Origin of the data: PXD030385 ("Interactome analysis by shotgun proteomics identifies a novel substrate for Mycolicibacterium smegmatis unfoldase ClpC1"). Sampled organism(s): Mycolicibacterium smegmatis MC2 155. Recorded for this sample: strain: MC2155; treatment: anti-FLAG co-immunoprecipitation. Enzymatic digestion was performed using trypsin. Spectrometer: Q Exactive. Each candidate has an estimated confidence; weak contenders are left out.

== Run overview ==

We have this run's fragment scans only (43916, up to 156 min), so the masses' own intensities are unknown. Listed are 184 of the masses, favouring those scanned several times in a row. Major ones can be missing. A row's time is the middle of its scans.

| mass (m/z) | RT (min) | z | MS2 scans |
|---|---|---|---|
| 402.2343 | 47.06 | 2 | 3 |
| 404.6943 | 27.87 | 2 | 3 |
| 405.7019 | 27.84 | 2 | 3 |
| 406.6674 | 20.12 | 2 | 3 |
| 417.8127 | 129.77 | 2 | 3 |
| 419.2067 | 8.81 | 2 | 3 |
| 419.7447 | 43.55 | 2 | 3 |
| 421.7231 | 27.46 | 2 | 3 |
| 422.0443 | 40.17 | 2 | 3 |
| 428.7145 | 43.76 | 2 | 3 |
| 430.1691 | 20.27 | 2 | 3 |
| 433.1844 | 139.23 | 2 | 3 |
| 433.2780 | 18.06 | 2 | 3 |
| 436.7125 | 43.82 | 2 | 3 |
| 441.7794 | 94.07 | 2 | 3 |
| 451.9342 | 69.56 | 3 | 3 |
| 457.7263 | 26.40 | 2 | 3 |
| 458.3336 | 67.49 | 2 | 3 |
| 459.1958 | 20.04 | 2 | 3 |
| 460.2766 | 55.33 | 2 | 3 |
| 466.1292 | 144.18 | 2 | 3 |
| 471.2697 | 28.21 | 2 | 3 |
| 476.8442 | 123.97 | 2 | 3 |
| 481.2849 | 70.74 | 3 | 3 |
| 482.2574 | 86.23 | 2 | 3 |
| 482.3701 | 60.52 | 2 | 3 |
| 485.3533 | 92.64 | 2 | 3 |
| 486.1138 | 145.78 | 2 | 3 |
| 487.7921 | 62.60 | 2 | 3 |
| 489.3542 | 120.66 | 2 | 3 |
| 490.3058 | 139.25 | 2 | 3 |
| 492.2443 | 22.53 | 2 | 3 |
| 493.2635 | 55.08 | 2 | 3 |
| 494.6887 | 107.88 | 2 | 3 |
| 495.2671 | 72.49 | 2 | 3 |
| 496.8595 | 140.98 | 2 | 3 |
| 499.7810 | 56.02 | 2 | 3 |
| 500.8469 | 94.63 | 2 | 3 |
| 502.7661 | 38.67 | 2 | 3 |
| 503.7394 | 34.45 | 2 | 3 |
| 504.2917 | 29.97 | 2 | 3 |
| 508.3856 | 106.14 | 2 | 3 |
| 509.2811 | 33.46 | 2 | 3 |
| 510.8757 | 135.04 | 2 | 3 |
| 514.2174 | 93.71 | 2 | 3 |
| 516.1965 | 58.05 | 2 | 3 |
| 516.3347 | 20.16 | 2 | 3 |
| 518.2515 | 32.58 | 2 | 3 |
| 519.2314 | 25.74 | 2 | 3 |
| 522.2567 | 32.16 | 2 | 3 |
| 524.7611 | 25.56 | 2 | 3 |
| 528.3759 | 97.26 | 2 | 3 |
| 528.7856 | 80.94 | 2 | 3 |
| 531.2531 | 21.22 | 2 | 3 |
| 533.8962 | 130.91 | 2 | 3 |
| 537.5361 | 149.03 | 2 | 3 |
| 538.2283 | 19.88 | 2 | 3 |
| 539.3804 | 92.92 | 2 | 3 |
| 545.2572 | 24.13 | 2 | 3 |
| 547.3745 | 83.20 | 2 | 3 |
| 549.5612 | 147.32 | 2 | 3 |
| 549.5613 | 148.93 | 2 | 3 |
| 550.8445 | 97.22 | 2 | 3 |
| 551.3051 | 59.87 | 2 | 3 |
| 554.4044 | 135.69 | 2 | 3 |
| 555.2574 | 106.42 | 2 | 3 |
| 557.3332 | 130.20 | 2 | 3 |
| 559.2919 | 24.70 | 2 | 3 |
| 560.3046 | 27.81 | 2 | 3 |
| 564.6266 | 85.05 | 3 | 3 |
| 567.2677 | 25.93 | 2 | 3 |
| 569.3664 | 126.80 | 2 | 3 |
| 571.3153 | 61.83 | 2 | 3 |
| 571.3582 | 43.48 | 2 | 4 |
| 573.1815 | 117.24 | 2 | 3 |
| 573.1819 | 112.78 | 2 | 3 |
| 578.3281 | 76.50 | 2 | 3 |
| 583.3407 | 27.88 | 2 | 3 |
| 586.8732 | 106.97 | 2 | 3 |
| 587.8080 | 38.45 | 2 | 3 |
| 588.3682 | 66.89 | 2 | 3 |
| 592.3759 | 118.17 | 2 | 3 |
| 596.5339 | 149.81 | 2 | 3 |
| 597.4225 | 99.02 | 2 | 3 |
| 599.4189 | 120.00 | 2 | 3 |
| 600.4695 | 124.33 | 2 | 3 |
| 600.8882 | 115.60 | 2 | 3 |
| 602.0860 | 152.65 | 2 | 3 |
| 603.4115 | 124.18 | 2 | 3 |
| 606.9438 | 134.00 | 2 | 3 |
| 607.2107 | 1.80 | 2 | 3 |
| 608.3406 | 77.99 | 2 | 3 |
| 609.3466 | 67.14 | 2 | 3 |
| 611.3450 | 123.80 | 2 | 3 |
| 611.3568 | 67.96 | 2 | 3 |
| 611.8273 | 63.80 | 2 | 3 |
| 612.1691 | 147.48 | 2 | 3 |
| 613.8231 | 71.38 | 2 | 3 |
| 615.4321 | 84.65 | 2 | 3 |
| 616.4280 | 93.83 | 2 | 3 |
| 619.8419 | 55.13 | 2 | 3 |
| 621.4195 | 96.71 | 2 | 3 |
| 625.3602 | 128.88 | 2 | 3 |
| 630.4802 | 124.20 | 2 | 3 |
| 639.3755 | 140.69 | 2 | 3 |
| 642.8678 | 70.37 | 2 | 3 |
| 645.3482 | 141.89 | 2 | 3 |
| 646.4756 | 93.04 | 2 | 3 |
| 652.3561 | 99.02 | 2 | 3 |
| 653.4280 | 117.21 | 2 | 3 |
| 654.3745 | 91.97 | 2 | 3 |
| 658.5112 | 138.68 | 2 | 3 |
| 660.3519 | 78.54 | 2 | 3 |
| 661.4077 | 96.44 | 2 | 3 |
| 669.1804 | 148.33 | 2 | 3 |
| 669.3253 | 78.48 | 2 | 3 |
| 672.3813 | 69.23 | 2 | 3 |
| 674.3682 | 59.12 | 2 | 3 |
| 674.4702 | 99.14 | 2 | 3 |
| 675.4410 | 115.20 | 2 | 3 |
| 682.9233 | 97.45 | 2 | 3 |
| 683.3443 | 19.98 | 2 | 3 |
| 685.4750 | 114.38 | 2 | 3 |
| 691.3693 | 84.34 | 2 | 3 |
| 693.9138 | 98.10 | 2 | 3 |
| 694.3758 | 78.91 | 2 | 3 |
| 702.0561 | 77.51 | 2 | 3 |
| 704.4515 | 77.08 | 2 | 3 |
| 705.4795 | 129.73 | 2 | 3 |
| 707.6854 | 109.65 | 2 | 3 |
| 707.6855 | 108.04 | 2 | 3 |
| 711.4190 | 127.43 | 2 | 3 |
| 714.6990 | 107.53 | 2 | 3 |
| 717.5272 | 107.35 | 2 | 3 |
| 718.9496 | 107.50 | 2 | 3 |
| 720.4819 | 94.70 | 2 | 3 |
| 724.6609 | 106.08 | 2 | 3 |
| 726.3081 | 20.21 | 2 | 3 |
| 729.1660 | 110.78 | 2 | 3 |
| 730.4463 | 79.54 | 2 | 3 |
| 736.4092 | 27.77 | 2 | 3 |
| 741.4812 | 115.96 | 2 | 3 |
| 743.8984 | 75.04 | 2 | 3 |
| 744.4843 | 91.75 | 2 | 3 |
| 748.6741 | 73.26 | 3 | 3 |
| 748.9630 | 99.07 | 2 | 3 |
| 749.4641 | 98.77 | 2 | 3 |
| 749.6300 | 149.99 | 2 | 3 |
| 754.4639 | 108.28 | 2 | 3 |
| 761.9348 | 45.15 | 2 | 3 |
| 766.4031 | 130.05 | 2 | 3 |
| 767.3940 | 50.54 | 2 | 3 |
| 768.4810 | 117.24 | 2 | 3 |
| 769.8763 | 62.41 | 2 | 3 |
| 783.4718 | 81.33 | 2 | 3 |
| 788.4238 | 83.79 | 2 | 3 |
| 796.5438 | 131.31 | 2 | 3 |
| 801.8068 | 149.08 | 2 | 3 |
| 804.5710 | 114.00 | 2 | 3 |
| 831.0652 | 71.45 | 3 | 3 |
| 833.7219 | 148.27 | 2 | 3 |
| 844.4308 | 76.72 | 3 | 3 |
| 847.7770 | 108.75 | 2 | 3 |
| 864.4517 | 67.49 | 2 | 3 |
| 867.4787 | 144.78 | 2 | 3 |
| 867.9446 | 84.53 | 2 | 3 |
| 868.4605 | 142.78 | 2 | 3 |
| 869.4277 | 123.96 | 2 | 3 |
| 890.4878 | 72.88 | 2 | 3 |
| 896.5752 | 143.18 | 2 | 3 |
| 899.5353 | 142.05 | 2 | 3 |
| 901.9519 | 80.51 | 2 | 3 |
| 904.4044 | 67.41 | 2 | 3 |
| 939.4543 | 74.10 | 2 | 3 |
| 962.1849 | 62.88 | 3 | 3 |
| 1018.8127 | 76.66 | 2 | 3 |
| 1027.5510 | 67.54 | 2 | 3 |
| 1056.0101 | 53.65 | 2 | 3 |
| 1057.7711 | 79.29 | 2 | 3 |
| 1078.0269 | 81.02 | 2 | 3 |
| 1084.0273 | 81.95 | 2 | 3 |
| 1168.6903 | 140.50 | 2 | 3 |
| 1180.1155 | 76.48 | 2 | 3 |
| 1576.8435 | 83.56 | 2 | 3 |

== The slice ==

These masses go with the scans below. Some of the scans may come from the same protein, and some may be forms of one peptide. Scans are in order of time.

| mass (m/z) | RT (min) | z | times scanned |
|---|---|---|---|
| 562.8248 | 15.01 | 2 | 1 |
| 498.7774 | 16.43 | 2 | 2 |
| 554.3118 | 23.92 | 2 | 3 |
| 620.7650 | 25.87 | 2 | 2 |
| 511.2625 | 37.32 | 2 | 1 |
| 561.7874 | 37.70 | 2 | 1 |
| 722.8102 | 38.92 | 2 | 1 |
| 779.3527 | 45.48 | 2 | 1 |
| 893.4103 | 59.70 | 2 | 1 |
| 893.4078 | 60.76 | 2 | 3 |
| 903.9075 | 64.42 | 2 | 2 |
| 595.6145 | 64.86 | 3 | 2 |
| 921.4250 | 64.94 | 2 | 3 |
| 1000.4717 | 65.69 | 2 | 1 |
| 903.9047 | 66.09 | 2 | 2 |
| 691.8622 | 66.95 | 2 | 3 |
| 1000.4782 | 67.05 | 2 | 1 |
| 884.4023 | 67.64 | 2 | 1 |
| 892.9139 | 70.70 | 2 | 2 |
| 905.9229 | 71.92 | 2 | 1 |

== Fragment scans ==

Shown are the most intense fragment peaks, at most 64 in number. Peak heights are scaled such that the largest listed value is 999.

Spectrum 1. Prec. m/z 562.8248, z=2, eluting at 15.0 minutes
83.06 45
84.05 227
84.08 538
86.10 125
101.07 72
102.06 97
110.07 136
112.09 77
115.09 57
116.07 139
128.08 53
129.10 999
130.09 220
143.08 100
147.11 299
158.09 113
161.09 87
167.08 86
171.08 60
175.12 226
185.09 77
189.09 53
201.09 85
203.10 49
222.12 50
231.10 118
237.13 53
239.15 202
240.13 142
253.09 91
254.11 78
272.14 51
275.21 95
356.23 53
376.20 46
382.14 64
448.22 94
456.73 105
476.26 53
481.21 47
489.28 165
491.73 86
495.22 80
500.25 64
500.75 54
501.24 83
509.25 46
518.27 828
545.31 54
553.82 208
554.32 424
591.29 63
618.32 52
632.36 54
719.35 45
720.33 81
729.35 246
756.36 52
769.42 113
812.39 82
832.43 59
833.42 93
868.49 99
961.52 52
What each peak is: y1-H2O at 129.10, K-NH3 immonium at 84.08, precursor-NH3^2 at 554.32, y1 at 147.11, E-H2O immonium at 84.05, y1-NH3 at 130.09, precursor-H2O^2 at 553.82, b2-H2O at 239.15, b2-NH3 at 240.13, H immonium at 110.07, L/I immonium at 86.10, y6 at 769.42, y7 at 868.49, E immonium at 102.06, y2 at 275.21, b7-NH3 at 833.42, b6-NH3 at 720.33, int(HDEL) at 495.22, a1 at 101.07, int(HDE) at 382.14, b5-NH3 at 591.29, b7-H2O at 832.43, y5 at 632.36, b3 at 356.23, b4-NH3 at 476.26, int(VHDE) at 481.21, b6-H2O at 719.35
Proposed peptides:
#1 QKVHDELKK: 0.99
From: ATP-dependent Clp protease ATP-binding subunit ClpC1 (clpC1, A0R574)

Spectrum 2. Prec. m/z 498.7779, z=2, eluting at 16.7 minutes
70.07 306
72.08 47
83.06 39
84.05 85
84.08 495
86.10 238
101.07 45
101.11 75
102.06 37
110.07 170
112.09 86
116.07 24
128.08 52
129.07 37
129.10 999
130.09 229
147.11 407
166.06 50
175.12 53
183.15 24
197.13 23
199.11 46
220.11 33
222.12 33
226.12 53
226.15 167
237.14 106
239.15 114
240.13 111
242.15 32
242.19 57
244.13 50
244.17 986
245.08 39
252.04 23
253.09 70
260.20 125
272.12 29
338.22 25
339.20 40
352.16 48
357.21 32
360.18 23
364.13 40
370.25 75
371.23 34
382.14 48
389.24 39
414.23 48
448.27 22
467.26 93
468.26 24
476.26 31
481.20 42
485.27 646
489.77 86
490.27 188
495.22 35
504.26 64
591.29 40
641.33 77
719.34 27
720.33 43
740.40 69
Against scan 1, the neutral mass is about 128.09 Da lighter. Recurring here: that scan's y1. Moved by the same mass: that scan's y5 to 504.26 (y4 here), y6 to 641.33 (y5 here), y7 to 740.40 (y6 here).
What each peak is: y1-H2O at 129.10, K-NH3 immonium at 84.08, y1 at 147.11, L/I immonium at 86.10, y1-NH3 at 130.09, precursor-NH3^2 at 490.27, H immonium at 110.07, y2 at 260.20, b2-H2O at 239.15, b2-NH3 at 240.13, precursor-H2O^2 at 489.77, E-H2O immonium at 84.05, y5 at 641.33, K immonium at 101.11, y6 at 740.40, y4 at 504.26, y2-H2O at 242.19, int(HDE) at 382.14, int(VHD) at 352.16, V immonium at 72.08, a1 at 101.07, b6-NH3 at 720.33, int(VHDE) at 481.20, b5-NH3 at 591.29, int(HDE-H2O) at 364.13, b3-NH3 at 339.20, y3 at 389.24, E immonium at 102.06, int(HDEL) at 495.22, y3-H2O at 371.23, b4-NH3 at 476.26, b3-H2O at 338.22, b6-H2O^2 at 360.18
Proposed peptides:
#1 QKVHDELK: 0.99
From: ATP-dependent Clp protease ATP-binding subunit ClpC1 (clpC1, A0R574)

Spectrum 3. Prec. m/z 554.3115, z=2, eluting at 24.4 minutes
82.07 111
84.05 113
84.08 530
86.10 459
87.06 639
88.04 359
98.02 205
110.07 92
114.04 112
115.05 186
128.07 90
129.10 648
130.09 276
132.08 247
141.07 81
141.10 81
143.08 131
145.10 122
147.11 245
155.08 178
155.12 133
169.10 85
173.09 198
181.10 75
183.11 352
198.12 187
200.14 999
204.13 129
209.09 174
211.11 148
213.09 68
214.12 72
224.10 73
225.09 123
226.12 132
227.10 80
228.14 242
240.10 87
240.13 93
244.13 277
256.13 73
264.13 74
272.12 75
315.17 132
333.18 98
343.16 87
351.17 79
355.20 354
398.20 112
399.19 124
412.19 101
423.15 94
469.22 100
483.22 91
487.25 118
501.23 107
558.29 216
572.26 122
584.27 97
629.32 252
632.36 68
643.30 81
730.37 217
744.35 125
What each peak is: y1-H2O at 129.10, K-NH3 immonium at 84.08, L/I immonium at 86.10, D immonium at 88.04, y1-NH3 at 130.09, y1 at 147.11, a1 at 84.05, b2 at 240.13, H immonium at 110.07, y5 at 632.36
Proposed peptides:
#1 (pyro)-QKVHDELKK: 0.90
From: ATP-dependent Clp protease ATP-binding subunit ClpC1 (clpC1, A0R574)

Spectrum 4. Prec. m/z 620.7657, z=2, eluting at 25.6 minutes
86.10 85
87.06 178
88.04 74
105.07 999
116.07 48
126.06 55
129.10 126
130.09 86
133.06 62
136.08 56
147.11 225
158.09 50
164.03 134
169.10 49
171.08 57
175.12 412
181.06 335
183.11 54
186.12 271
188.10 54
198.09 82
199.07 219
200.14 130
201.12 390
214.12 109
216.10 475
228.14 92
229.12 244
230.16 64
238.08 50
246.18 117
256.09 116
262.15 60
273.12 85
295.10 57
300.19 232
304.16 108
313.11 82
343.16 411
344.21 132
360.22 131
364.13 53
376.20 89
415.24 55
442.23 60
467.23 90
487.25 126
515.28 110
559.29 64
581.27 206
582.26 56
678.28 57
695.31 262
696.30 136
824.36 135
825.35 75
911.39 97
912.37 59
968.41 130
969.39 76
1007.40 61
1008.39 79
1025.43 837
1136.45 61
What each peak is: y9 at 1025.43, b2 at 216.10, y1 at 175.12, y5 at 695.31, b2-NH3 at 199.07, y4 at 581.27, N immonium at 87.06, y6 at 824.36, y8 at 968.41, b3-NH3 at 256.09, y2 at 304.16, y7 at 911.39, y3 at 467.23, b3 at 273.12, b4-NH3 at 313.11, b2-H2O at 198.09, Y immonium at 136.08, a2 at 188.10, y1-NH3 at 158.09
Proposed peptides:
#1 SQGGSENNYER: 0.99
From: ATP-dependent Clp protease ATP-binding subunit ClpC1 (clpC1, A0R574)

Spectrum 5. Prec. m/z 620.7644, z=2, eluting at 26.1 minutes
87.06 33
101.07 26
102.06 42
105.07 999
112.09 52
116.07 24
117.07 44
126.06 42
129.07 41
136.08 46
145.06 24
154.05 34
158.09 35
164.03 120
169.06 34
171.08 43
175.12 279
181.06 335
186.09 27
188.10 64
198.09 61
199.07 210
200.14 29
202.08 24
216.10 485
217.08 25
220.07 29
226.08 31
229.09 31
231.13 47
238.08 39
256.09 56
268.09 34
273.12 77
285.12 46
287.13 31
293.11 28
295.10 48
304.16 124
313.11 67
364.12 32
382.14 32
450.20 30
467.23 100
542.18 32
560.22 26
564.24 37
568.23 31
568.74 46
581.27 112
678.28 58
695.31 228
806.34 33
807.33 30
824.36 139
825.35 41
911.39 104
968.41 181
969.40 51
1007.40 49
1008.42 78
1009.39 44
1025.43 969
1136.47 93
The same precursor as scan 4. Shared peaks include scan 4's y2, y3, y4, y5, y6, y7, y8 and y9.
What each peak is: y9 at 1025.43, b2 at 216.10, y1 at 175.12, y5 at 695.31, b2-NH3 at 199.07, y8 at 968.41, y6 at 824.36, y2 at 304.16, y4 at 581.27, y7 at 911.39, y3 at 467.23, y10-NH3 at 1136.47, b3 at 273.12, b4-NH3 at 313.11, a2 at 188.10, b2-H2O at 198.09, b3-NH3 at 256.09, R-NH3 immonium at 112.09, Y immonium at 136.08, int(GS-CO) at 117.07, E immonium at 102.06, y4-NH3 at 564.24, y1-NH3 at 158.09, N immonium at 87.06, y6-H2O at 806.34, int(NN) at 229.09, y2-NH3 at 287.13, y6-NH3 at 807.33, y3-NH3 at 450.20, int(YE) at 293.11, int(QG) at 186.09, Q immonium at 101.07, int(SE) at 217.08, int(GS) at 145.06, int(GGS) at 202.08
Proposed peptides:
#1 SQGGSENNYER: 0.99
From: ATP-dependent Clp protease ATP-binding subunit ClpC1 (clpC1, A0R574)

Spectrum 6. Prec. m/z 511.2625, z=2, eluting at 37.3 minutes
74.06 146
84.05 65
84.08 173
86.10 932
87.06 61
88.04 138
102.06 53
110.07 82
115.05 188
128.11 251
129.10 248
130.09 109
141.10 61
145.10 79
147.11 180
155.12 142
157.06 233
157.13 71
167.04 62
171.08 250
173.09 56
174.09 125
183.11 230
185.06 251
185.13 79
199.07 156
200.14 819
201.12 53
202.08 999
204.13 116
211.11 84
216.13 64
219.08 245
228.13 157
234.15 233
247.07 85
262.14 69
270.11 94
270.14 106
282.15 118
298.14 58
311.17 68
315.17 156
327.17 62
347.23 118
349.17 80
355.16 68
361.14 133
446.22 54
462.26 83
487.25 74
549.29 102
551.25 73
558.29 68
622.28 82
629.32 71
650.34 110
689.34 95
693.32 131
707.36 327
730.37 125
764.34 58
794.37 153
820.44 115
What each peak is: b2 at 202.08, L/I immonium at 86.10, int(NL-CO) at 200.14, y7 at 707.36, b2-NH3 at 185.06, y1-H2O at 129.10, y2 at 234.15, int(IS-H2O) at 183.11, y1 at 147.11, K-NH3 immonium at 84.08, int(NL) at 228.13, b3 at 315.17, T immonium at 74.06, D immonium at 88.04, int(GTSD) at 361.14, a2 at 174.09, y3 at 347.23, y8 at 820.44, y6 at 650.34, y1-NH3 at 130.09, y5 at 549.29, y7-H2O at 689.34, y4 at 462.26, b4-NH3 at 355.16, y2-H2O at 216.13, N immonium at 87.06, b3-NH3 at 298.14, int(IS) at 201.12
Proposed peptides:
#1 SNLGTSDISK: 0.99
From: ATP-dependent Clp protease ATP-binding subunit ClpC1 (clpC1, A0R574)

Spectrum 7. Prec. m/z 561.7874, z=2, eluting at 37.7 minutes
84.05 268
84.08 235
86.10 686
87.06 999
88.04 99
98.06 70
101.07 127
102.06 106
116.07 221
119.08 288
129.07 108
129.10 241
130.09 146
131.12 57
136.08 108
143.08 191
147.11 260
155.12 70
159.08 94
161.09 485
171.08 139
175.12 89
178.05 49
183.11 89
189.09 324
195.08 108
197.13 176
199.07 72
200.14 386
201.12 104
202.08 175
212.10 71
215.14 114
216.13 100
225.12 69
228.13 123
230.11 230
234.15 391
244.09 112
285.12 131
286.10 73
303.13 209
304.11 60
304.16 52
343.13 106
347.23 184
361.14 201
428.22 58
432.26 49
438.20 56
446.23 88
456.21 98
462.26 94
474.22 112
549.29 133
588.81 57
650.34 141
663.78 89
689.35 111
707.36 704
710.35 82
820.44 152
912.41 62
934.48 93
Relative to scan 6, this peptide measures about 101.05 Da heavier. Recurring here: that scan's y1, y2, y3, y4, y5, y6, y7 and y8. Shifted by that mass: that scan's b2 to 303.13 (b3 here).
What each peak is: N immonium at 87.06, y7 at 707.36, L/I immonium at 86.10, a2 at 161.09, y2 at 234.15, int(NL-CO) at 200.14, b2 at 189.09, y1 at 147.11, y1-H2O at 129.10, K-NH3 immonium at 84.08, b3 at 303.13, int(GTSD) at 361.14, y3 at 347.23, int(SN) at 202.08, y8 at 820.44, y1-NH3 at 130.09, y6 at 650.34, b2-H2O at 171.08, y5 at 549.29, b3-H2O at 285.12, int(NL) at 228.13, y7-H2O at 689.35, int(IS) at 201.12, y2-H2O at 216.13, D immonium at 88.04, b5-NH3 at 456.21, y4 at 462.26, int(GT) at 159.08, y9 at 934.48, int(IS-H2O) at 183.11, b3-NH3 at 286.10
Proposed peptides:
#1 TSNLGTSDISK: 0.99
From: ATP-dependent Clp protease ATP-binding subunit ClpC1 (clpC1, A0R574)

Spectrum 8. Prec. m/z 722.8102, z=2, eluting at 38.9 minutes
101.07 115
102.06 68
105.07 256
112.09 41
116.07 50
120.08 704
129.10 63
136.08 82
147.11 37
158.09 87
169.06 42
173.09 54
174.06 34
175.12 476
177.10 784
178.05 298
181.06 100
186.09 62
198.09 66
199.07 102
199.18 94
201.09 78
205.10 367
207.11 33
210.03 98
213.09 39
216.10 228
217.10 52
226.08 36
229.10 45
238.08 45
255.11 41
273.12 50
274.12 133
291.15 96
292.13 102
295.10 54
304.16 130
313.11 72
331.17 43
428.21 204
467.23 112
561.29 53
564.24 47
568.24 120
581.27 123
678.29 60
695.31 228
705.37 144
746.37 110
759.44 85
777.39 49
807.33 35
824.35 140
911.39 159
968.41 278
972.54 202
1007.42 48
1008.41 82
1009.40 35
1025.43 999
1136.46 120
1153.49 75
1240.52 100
Compared with scan 4, this peptide measures about 204.09 Da heavier. Shared peaks include scan 4's y2, y3, y4, y5, y6, y7, y8 and y9.
What each peak is: y9 at 1025.43, a2 at 177.10, F immonium at 120.08, y1 at 175.12, b2 at 205.10, y8 at 968.41, int(SQ) at 216.10, y5 at 695.31, y7 at 911.39, y6 at 824.35, b3-H2O at 274.12, y2 at 304.16, y4 at 581.27, y10-H2O^2 at 568.24, y10-NH3 at 1136.46, Q immonium at 101.07, y3 at 467.23, b3 at 292.13, y11 at 1240.52, y1-NH3 at 158.09, Y immonium at 136.08, y9-NH3 at 1008.41, y10 at 1153.49, E immonium at 102.06, int(SQ-H2O) at 198.09, int(QG) at 186.09, y5-NH3 at 678.29, int(SQG) at 273.12, y9-H2O at 1007.42, y4-NH3 at 564.24, int(NN) at 229.10, int(SQG-H2O) at 255.11, R-NH3 immonium at 112.09, y6-NH3 at 807.33
Proposed peptides:
#1 GFSQGGSENNYER: 0.99
From: ATP-dependent Clp protease ATP-binding subunit ClpC1 (clpC1, A0R574)

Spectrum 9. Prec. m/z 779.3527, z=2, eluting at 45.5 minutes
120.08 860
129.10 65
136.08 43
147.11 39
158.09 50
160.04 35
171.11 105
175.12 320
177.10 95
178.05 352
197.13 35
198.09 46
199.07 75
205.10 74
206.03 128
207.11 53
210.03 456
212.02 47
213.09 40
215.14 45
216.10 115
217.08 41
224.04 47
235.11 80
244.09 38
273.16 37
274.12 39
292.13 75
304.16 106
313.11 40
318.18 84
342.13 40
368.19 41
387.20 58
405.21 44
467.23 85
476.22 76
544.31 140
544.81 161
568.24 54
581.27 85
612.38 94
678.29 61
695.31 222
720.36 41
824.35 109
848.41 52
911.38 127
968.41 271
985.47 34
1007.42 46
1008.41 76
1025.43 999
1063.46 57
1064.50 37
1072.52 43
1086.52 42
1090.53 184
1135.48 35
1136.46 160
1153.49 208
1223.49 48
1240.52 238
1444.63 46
Relative to scan 8, this peptide measures about 113.09 Da heavier. The peaks in common include that scan's y4, y5, y6, y7, y8, y9, y10 and y11. Shifted by that mass: that scan's b2 to 318.18 (b3 here), b3 to 405.21 (b4 here).
What each peak is: y9 at 1025.43, F immonium at 120.08, y1 at 175.12, y8 at 968.41, y11 at 1240.52, y5 at 695.31, y10 at 1153.49, y10-NH3 at 1136.46, y7 at 911.38, int(SQ) at 216.10, y6 at 824.35, y2 at 304.16, b2 at 171.11, int(GF-CO) at 177.10, y4 at 581.27, y3 at 467.23, b3 at 318.18, int(FS) at 235.11, y9-NH3 at 1008.41, int(GFS) at 292.13, int(GF) at 205.10, y5-NH3 at 678.29, b4-H2O at 387.20, y10-H2O^2 at 568.24, int(FS-CO) at 207.11, y1-NH3 at 158.09, y11-NH3 at 1223.49, y9-H2O at 1007.42, int(SQ-H2O) at 198.09, b4 at 405.21, Y immonium at 136.08, int(GFS-H2O) at 274.12, int(EN) at 244.09, y10-H2O at 1135.48
Proposed peptides:
#1 LGFSQGGSENNYER: 0.99
From: ATP-dependent Clp protease ATP-binding subunit ClpC1 (clpC1, A0R574)

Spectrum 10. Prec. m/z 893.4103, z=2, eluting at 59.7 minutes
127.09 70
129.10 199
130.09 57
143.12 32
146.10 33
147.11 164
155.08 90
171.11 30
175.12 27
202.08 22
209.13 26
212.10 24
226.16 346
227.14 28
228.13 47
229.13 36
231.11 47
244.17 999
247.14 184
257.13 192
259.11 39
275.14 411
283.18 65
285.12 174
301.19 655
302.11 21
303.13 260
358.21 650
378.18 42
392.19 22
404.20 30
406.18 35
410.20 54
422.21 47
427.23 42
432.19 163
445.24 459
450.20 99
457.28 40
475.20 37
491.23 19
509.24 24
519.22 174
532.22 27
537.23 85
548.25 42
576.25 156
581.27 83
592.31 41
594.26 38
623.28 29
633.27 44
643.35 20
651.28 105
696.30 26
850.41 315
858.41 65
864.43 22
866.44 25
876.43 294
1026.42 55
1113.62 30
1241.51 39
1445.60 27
What each peak is: y3-NH3 at 450.20, y4 at 581.27, y9 at 1026.42, b3 at 228.13, y11 at 1241.51, a2 at 143.12, b2 at 171.11, y1 at 175.12, y13 at 1445.60, y5 at 696.30
Proposed peptides:
#1 AVGLGFSQGGSEN(deam)NYER: 0.65
From: ATP-dependent Clp protease ATP-binding subunit ClpC1 (clpC1, A0R574), if the peptide is right

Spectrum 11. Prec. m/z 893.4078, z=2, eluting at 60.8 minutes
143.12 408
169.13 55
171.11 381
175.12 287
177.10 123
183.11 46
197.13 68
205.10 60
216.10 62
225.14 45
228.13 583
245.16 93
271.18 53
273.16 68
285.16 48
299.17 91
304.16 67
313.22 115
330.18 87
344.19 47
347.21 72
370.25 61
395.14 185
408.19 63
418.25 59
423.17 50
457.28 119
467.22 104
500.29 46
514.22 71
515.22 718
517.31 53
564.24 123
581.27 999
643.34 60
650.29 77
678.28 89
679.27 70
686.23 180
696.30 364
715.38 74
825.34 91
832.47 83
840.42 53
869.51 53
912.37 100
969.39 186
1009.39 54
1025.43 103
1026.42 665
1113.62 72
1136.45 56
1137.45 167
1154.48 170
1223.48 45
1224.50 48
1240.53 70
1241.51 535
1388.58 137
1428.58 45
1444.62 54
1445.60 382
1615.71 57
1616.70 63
Relative to scan 9, this peptide measures about 228.11 Da heavier. The peaks in common include that scan's y1, y2, y3 and y4.
What each peak is: y4 at 581.27, y9 at 1026.42, b3 at 228.13, y11 at 1241.51, a2 at 143.12, y13 at 1445.60, b2 at 171.11, y5 at 696.30, y1 at 175.12, y8 at 969.39, y10 at 1154.48, y10-NH3 at 1137.45, y12 at 1388.58, y4-NH3 at 564.24, int(GF-CO) at 177.10, y3 at 467.22, y7 at 912.37, y6 at 825.34, y5-H2O at 678.28, y5-NH3 at 679.27, y2 at 304.16, y15+i at 1616.70, int(SQ) at 216.10, int(GF) at 205.10, y15 at 1615.71, y10-H2O at 1136.45, y9-NH3 at 1009.39, y11-H2O at 1223.48, y13-NH3 at 1428.58
Proposed peptides:
#1 AVGLGFSQGGSEN(deam)NYER: 0.98
From: ATP-dependent Clp protease ATP-binding subunit ClpC1 (clpC1, A0R574)

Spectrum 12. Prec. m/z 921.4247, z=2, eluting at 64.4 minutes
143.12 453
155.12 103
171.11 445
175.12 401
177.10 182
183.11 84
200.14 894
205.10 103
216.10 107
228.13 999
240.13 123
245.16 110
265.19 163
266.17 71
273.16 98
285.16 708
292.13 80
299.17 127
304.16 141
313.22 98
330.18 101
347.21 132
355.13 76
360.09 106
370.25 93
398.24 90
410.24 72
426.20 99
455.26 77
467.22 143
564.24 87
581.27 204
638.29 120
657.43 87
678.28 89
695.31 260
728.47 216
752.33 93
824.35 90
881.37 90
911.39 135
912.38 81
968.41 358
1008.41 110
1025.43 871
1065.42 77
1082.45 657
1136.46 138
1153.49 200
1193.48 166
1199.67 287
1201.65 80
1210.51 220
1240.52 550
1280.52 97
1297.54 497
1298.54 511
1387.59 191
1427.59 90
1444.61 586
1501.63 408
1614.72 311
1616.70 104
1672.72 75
Compared with scan 11, the neutral mass is about 56.03 Da heavier. Shared peaks include scan 11's y1, y2, y3 and y4. Shifted by that mass: that scan's y7 to 968.41 (y8 here), y8 to 1025.43 (y9 here), y12 to 1444.61 (y13 here).
What each peak is: b2 at 228.13, a2 at 200.14, y9 at 1025.43, b3 at 285.16, y13 at 1444.61, y11 at 1240.52, int(GL-CO) at 143.12, int(GL) at 171.11, y1 at 175.12, y8 at 968.41, y15 at 1614.72, y5 at 695.31, y4 at 581.27, y10 at 1153.49, y12 at 1387.59, int(GF-CO) at 177.10, y3 at 467.22, y2 at 304.16, y10-NH3 at 1136.46, y7 at 911.39, y9-NH3 at 1008.41, int(SQ) at 216.10, int(GF) at 205.10, a4 at 370.25, y13-NH3 at 1427.59, y6 at 824.35, b4 at 398.24, y5-NH3 at 678.28, y4-NH3 at 564.24, int(GFS) at 292.13, b5 at 455.26
Proposed peptides:
#1 (cam)-AVGLGFSQGGSENNYER: 0.65
From: ATP-dependent Clp protease ATP-binding subunit ClpC1 (clpC1, A0R574), if the peptide is right

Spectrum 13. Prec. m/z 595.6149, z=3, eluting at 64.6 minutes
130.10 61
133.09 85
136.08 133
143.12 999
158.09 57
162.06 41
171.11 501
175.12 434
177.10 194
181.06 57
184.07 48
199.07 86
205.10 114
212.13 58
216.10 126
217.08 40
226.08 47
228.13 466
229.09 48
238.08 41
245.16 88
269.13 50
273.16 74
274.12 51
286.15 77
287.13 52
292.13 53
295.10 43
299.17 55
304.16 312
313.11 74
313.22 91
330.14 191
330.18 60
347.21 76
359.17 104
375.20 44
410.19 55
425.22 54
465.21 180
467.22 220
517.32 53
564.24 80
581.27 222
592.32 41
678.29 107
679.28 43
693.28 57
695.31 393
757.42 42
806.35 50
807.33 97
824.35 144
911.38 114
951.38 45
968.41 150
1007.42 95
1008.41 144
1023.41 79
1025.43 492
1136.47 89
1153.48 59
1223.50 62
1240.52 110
Against scan 11, the neutral mass is about 0.98 Da lighter. The peaks in common include scan 11's b2, b3, y1, y2, y3 and y4. Moved by the same mass: scan 11's y5 to 695.31, y6 to 824.35, y7 to 911.38, y8 to 968.41, y9 to 1025.43.
What each peak is: a2 at 143.12, b2 at 171.11, y9 at 1025.43, b3 at 228.13, y1 at 175.12, y5 at 695.31, y2 at 304.16, y4 at 581.27, y3 at 467.22, int(GF-CO) at 177.10, int(SQGG) at 330.14, y8 at 968.41, y6 at 824.35, y9-NH3 at 1008.41, Y immonium at 136.08, int(SQ) at 216.10, int(GF) at 205.10, y7 at 911.38, y11 at 1240.52, y5-NH3 at 678.29, y6-NH3 at 807.33, y9-H2O at 1007.42, y10-NH3 at 1136.47, int(SE-H2O) at 199.07, y4-NH3 at 564.24, y2-H2O at 286.15, y11-NH3 at 1223.50, y10 at 1153.48, y1-NH3 at 158.09, int(GFS) at 292.13, y2-NH3 at 287.13, y6-H2O at 806.35, int(NN) at 229.09, y8-NH3 at 951.38, int(GLGF) at 375.20, int(SE) at 217.08
Proposed peptides:
#1 AVGLGFSQGGSENNYER: 0.99
From: ATP-dependent Clp protease ATP-binding subunit ClpC1 (clpC1, A0R574)

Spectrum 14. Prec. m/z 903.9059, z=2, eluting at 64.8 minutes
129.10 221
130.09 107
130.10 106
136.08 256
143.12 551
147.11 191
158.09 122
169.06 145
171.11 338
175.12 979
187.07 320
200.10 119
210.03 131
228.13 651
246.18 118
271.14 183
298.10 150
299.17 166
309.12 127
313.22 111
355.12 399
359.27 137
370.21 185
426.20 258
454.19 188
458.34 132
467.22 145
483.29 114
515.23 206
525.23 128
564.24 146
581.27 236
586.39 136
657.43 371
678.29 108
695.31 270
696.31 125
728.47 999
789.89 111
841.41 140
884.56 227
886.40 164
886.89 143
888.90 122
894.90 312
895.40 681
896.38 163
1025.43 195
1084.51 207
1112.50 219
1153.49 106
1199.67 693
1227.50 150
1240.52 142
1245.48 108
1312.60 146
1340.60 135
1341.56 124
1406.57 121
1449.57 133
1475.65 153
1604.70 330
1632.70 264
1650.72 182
What each peak is: -
Proposed peptides: not identified

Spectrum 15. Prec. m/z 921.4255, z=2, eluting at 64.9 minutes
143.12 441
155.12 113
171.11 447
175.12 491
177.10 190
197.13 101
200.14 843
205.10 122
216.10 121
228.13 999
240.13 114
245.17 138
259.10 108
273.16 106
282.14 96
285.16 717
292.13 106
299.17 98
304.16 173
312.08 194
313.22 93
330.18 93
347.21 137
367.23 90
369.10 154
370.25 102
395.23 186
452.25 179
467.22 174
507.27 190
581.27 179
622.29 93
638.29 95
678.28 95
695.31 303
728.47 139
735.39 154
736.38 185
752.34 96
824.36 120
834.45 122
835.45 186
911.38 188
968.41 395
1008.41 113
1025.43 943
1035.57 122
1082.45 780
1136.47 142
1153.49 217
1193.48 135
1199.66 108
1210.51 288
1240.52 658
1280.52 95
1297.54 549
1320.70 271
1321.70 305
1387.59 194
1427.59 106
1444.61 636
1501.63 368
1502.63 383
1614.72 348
Relative to scan 13, this peptide measures about 57.01 Da heavier. The peaks in common include scan 13's y4, y5, y6, y7, y8, y9, y10 and y11. Shifted by that mass: scan 13's b3 to 285.16.
What each peak is: b2 at 228.13, y9 at 1025.43, a2 at 200.14, b3 at 285.16, y11 at 1240.52, y13 at 1444.61, y1 at 175.12, int(GL) at 171.11, int(GL-CO) at 143.12, y8 at 968.41, y15 at 1614.72, y5 at 695.31, y10 at 1153.49, y12 at 1387.59, int(GF-CO) at 177.10, y7 at 911.38, y4 at 581.27, y3 at 467.22, y2 at 304.16, y10-NH3 at 1136.47, int(GF) at 205.10, int(SQ) at 216.10, y6 at 824.36, y9-NH3 at 1008.41, y13-NH3 at 1427.59, int(GFS) at 292.13, y5-NH3 at 678.28
Proposed peptides:
#1 (cam)-AVGLGFSQGGSENNYER: 0.50
From: ATP-dependent Clp protease ATP-binding subunit ClpC1 (clpC1, A0R574), if the peptide is right

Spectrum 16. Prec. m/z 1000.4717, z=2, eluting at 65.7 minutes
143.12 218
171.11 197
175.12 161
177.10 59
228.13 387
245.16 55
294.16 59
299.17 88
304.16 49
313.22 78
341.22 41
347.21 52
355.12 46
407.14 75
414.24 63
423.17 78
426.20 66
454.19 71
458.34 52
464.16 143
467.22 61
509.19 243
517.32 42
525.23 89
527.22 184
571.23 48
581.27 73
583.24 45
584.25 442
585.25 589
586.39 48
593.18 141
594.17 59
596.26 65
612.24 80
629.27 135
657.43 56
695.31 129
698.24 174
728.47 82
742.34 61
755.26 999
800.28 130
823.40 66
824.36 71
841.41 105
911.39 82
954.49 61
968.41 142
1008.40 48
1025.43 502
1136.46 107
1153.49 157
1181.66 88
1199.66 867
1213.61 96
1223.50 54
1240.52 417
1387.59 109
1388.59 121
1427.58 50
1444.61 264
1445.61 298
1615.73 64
Against scan 13, this peptide measures about 215.11 Da heavier. Shared peaks include scan 13's y4, y5, y6, y7, y8, y9, y10 and y11.
What each peak is: y9 at 1025.43, y11 at 1240.52, int(AVG) at 228.13, y13+i at 1445.61, y13 at 1444.61, y1 at 175.12, y10 at 1153.49, y8 at 968.41, y5 at 695.31, y12+i at 1388.59, y12 at 1387.59, y10-NH3 at 1136.46, y7 at 911.39, y4 at 581.27, y6 at 824.36, y3 at 467.22, y11-NH3 at 1223.50, y13-NH3 at 1427.58, y2 at 304.16, y9-NH3 at 1008.40, int(AVGL) at 341.22
Proposed peptides:
#1 SKAVGLGFSQGGSENNYER: 0.90
From: ATP-dependent Clp protease ATP-binding subunit ClpC1 (clpC1, A0R574)

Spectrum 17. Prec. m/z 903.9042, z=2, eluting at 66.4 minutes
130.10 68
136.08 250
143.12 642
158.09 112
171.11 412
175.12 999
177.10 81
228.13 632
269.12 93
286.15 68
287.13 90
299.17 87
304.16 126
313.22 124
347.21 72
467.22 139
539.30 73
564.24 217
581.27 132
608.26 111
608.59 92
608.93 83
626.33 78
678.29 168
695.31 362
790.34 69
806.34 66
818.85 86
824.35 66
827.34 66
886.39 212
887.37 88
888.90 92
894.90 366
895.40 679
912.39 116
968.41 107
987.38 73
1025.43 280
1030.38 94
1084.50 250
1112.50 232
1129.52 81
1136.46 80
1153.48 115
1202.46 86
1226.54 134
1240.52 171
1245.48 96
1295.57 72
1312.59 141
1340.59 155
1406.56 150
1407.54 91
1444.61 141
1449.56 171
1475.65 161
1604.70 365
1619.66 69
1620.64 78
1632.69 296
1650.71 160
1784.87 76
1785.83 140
What each peak is: -
Proposed peptides: unidentified

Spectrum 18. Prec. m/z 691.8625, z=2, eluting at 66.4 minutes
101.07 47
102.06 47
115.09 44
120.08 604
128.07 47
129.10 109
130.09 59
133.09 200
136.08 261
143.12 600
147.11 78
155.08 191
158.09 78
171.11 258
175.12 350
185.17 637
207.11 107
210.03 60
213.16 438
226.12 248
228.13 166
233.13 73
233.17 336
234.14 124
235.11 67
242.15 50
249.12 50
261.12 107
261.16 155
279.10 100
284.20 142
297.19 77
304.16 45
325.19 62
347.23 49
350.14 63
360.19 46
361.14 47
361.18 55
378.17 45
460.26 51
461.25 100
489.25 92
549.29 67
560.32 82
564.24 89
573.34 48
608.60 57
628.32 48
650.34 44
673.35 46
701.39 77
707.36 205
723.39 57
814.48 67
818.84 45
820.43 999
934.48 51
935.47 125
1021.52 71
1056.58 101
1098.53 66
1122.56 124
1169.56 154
Compared with scan 7, this peptide measures about 260.15 Da heavier. Recurring here: scan 7's y1, y2, y3, y5, y6, y7, y8 and y9.
What each peak is: y8 at 820.43, F immonium at 120.08, a2 at 233.17, y7 at 707.36, b2 at 261.16, y11 at 1122.56, y2 at 234.14, y1-H2O at 129.10, y1 at 147.11, y10 at 1021.52, y5 at 549.29, y1-NH3 at 130.09, y9 at 934.48, y3 at 347.23, int(GTSD) at 361.14, y6 at 650.34
Proposed peptides:
#1 IFTSNLGTSDISK: 0.99
From: ATP-dependent Clp protease ATP-binding subunit ClpC1 (clpC1, A0R574)

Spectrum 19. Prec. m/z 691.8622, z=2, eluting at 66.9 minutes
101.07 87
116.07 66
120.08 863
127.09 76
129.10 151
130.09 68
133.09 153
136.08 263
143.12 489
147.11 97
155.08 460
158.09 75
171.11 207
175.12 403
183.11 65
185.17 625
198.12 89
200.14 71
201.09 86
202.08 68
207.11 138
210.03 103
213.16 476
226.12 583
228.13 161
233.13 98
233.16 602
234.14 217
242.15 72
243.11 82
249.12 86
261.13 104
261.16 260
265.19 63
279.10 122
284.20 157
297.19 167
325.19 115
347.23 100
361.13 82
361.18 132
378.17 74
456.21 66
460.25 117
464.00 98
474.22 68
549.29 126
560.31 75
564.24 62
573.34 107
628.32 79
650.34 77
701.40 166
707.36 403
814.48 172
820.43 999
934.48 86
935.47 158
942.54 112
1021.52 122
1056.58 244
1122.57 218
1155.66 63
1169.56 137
The same precursor as scan 18. Recurring here: scan 18's y3, y5, y6, y7, y8, y9, y10 and y11.
What each peak is: y8 at 820.43, F immonium at 120.08, a2 at 233.16, y7 at 707.36, b2 at 261.16, y11 at 1122.57, y2 at 234.14, y1-H2O at 129.10, y5 at 549.29, y10 at 1021.52, y3 at 347.23, y1 at 147.11, y9 at 934.48, int(GTSD) at 361.13, y6 at 650.34, y1-NH3 at 130.09
Proposed peptides:
#1 IFTSNLGTSDISK: 0.99
From: ATP-dependent Clp protease ATP-binding subunit ClpC1 (clpC1, A0R574)

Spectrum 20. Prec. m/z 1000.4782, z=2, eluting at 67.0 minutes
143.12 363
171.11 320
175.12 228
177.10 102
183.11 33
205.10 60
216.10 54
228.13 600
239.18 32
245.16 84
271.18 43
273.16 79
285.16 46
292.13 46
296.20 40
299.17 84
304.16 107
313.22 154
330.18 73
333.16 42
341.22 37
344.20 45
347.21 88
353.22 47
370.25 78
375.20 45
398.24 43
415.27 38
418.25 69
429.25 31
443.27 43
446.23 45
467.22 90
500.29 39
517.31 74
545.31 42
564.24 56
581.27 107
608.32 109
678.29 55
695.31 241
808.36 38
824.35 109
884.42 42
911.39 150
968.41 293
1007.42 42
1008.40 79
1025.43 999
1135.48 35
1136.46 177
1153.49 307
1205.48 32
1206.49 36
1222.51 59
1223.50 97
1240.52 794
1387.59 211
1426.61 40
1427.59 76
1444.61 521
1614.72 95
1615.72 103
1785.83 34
Same precursor as scan 16. Shared peaks include scan 16's y6, y7, y8, y9, y10, y11, y12 and y13.
What each peak is: y9 at 1025.43, y11 at 1240.52, int(AVG) at 228.13, y13 at 1444.61, int(AV-CO) at 143.12, int(AV) at 171.11, y10 at 1153.49, y8 at 968.41, y5 at 695.31, y1 at 175.12, y12 at 1387.59, y10-NH3 at 1136.46, y7 at 911.39, y6 at 824.35, y2 at 304.16, y4 at 581.27, y15+i at 1615.72, int(GF-CO) at 177.10, y11-NH3 at 1223.50, y15 at 1614.72, y3 at 467.22, y9-NH3 at 1008.40, y13-NH3 at 1427.59, int(GF) at 205.10, y11-H2O at 1222.51, y4-NH3 at 564.24, y5-NH3 at 678.29, int(SQ) at 216.10, int(GFS) at 292.13, int(GLGF) at 375.20, y9-H2O at 1007.42, y13-H2O at 1426.61, int(AVGL) at 341.22, y10-H2O at 1135.48
Proposed peptides:
#1 SKAVGLGFSQGGSENNYER: 0.95
From: ATP-dependent Clp protease ATP-binding subunit ClpC1 (clpC1, A0R574)

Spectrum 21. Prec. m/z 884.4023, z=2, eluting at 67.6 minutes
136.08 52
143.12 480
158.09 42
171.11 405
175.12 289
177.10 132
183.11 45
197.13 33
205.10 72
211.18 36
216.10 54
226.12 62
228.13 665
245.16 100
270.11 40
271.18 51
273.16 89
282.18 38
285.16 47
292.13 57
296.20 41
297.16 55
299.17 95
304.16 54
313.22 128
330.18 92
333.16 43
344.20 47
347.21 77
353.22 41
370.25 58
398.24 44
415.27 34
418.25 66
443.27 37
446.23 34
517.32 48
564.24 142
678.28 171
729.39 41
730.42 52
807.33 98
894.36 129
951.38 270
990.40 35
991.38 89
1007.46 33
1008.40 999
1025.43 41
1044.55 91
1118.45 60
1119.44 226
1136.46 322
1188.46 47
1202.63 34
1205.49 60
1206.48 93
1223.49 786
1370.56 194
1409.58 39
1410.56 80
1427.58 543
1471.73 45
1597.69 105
Relative to scan 13, this peptide measures about 17.03 Da lighter. Shared peaks include scan 13's b2, b3, y1 and y2. Shifted by that mass: scan 13's y4 to 564.24, y5 to 678.28, y6 to 807.33, y7 to 894.36, y8 to 951.38.
What each peak is: y9 at 1008.40, y11 at 1223.49, b3 at 228.13, y13 at 1427.58, a2 at 143.12, b2 at 171.11, y10 at 1136.46, y1 at 175.12, y8 at 951.38, y10-NH3 at 1119.44, y12 at 1370.56, y5 at 678.28, y4 at 564.24, int(GF-CO) at 177.10, y7 at 894.36, y15 at 1597.69, y6 at 807.33, y11-NH3 at 1206.48, y9-NH3 at 991.38, y13-NH3 at 1410.56, int(GF) at 205.10, y10-H2O at 1118.45, y11-H2O at 1205.49, a5 at 370.25, int(GFS) at 292.13, y2 at 304.16, int(SQ) at 216.10, Y immonium at 136.08, b5 at 398.24, y1-NH3 at 158.09, y13-H2O at 1409.58, y9-H2O at 990.40
Proposed peptides:
#1 AVGLGFSQGGSENN(-nh3)YER: 0.70
From: ATP-dependent Clp protease ATP-binding subunit ClpC1 (clpC1, A0R574), if the peptide is right

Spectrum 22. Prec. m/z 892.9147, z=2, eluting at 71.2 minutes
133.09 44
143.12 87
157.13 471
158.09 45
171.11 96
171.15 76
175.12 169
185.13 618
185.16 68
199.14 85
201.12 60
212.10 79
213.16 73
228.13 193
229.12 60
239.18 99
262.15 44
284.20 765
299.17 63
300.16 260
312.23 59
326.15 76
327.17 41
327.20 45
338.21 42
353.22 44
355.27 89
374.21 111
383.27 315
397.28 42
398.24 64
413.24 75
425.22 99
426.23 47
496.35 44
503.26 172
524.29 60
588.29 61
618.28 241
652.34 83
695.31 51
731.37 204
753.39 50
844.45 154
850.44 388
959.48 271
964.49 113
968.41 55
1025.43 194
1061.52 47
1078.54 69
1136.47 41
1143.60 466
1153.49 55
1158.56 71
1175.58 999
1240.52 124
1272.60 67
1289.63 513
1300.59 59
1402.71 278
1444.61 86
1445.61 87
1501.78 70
Same neutral mass as scan 13, in a different charge state, but 7 min later. The peaks in common include scan 13's b2, b3, y1, y5, y8, y9, y10 and y11.
What each peak is: y9 at 1025.43, b3 at 228.13, y1 at 175.12, y11 at 1240.52, b2 at 171.11, y13+i at 1445.61, a2 at 143.12, y13 at 1444.61, b5 at 398.24, b14-H2O at 1300.59, y8 at 968.41, y10 at 1153.49, y5 at 695.31, y1-NH3 at 158.09, y10-NH3 at 1136.47
Proposed peptides:
#1 AVGLGFSQGGSENNYER: 0.90
From: ATP-dependent Clp protease ATP-binding subunit ClpC1 (clpC1, A0R574)

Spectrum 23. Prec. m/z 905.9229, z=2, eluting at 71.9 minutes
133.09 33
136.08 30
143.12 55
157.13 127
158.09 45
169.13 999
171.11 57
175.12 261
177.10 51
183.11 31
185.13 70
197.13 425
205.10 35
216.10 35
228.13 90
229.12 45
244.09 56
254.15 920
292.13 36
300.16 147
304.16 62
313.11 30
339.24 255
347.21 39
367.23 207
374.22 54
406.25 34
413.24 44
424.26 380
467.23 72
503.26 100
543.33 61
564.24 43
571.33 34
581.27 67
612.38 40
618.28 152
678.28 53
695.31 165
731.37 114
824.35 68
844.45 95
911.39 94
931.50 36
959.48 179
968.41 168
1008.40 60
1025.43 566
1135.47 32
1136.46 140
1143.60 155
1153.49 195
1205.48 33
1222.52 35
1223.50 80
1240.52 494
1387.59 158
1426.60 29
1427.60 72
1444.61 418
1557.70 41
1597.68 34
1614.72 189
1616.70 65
Relative to scan 13, the neutral mass is about 26.01 Da heavier. Shared peaks include that scan's y4, y5, y6, y7, y8, y9, y10 and y11. Shifted by that mass: that scan's b3 to 254.15.
What each peak is: a2 at 169.13, b3 at 254.15, y9 at 1025.43, y11 at 1240.52, b2 at 197.13, y13 at 1444.61, b5 at 424.26, y1 at 175.12, a4 at 339.24, b4 at 367.23, y10 at 1153.49, y15 at 1614.72, y8 at 968.41, y5 at 695.31, y12 at 1387.59, y10-NH3 at 1136.46, y7 at 911.39, int(GLG) at 228.13, y11-NH3 at 1223.50, y3 at 467.23, y13-NH3 at 1427.60, y6 at 824.35, y4 at 581.27, y2 at 304.16, a6 at 543.33, y9-NH3 at 1008.40, int(GL) at 171.11, int(EN) at 244.09, int(GL-CO) at 143.12, y5-NH3 at 678.28, int(GF-CO) at 177.10, y1-NH3 at 158.09, y4-NH3 at 564.24, y14 at 1557.70, int(GFS) at 292.13, y11-H2O at 1222.52, int(GF) at 205.10, int(SQ) at 216.10, b5-H2O at 406.25, y15-NH3 at 1597.68, b6 at 571.33, y10-H2O at 1135.47, Y immonium at 136.08, y13-H2O at 1426.60
Proposed peptides:
#1 (+26)-AVGLGFSQGGSENNYER: 0.85
From: ATP-dependent Clp protease ATP-binding subunit ClpC1 (clpC1, A0R574)

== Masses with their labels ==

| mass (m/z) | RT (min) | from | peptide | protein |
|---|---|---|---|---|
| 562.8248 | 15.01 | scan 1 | QKVHDELKK | clpC1 |
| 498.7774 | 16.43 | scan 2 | QKVHDELK | clpC1 |
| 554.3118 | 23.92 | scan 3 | (pyro)-QKVHDELKK | clpC1 |
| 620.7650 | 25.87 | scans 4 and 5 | SQGGSENNYER | clpC1 |
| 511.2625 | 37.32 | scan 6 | SNLGTSDISK | clpC1 |
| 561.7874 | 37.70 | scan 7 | TSNLGTSDISK | clpC1 |
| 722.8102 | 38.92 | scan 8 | GFSQGGSENNYER | clpC1 |
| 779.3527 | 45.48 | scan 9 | LGFSQGGSENNYER | clpC1 |
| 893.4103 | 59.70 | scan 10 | AVGLGFSQGGSEN(deam)NYER (uncertain) | clpC1, if the peptide is right |
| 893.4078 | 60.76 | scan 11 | AVGLGFSQGGSEN(deam)NYER | clpC1 |
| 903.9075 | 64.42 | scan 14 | unknown | - |
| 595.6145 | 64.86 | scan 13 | AVGLGFSQGGSENNYER | clpC1 |
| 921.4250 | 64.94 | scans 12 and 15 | (cam)-AVGLGFSQGGSENNYER (uncertain) | clpC1, if the peptide is right |
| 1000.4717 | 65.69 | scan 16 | SKAVGLGFSQGGSENNYER | clpC1 |
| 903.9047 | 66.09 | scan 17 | unknown | - |
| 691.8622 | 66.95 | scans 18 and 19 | IFTSNLGTSDISK | clpC1 |
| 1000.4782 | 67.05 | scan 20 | SKAVGLGFSQGGSENNYER | clpC1 |
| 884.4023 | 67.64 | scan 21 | AVGLGFSQGGSENN(-nh3)YER (uncertain) | clpC1, if the peptide is right |
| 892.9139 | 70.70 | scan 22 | AVGLGFSQGGSENNYER | clpC1 |
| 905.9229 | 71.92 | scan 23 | (+26)-AVGLGFSQGGSENNYER | clpC1 |

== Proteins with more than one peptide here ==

- Scans 1, 2, 3, 4, 5, 6, 7, 8, 9, 11, 13, 16, 18, 19, 20, 22 and 23: 10 peptides of ATP-dependent Clp protease ATP-binding subunit ClpC1 (clpC1, A0R574). These scans cover residues 663-692 and 695-703 of its 848 residues. Scans 10, 12, 15 and 21 may belong here too.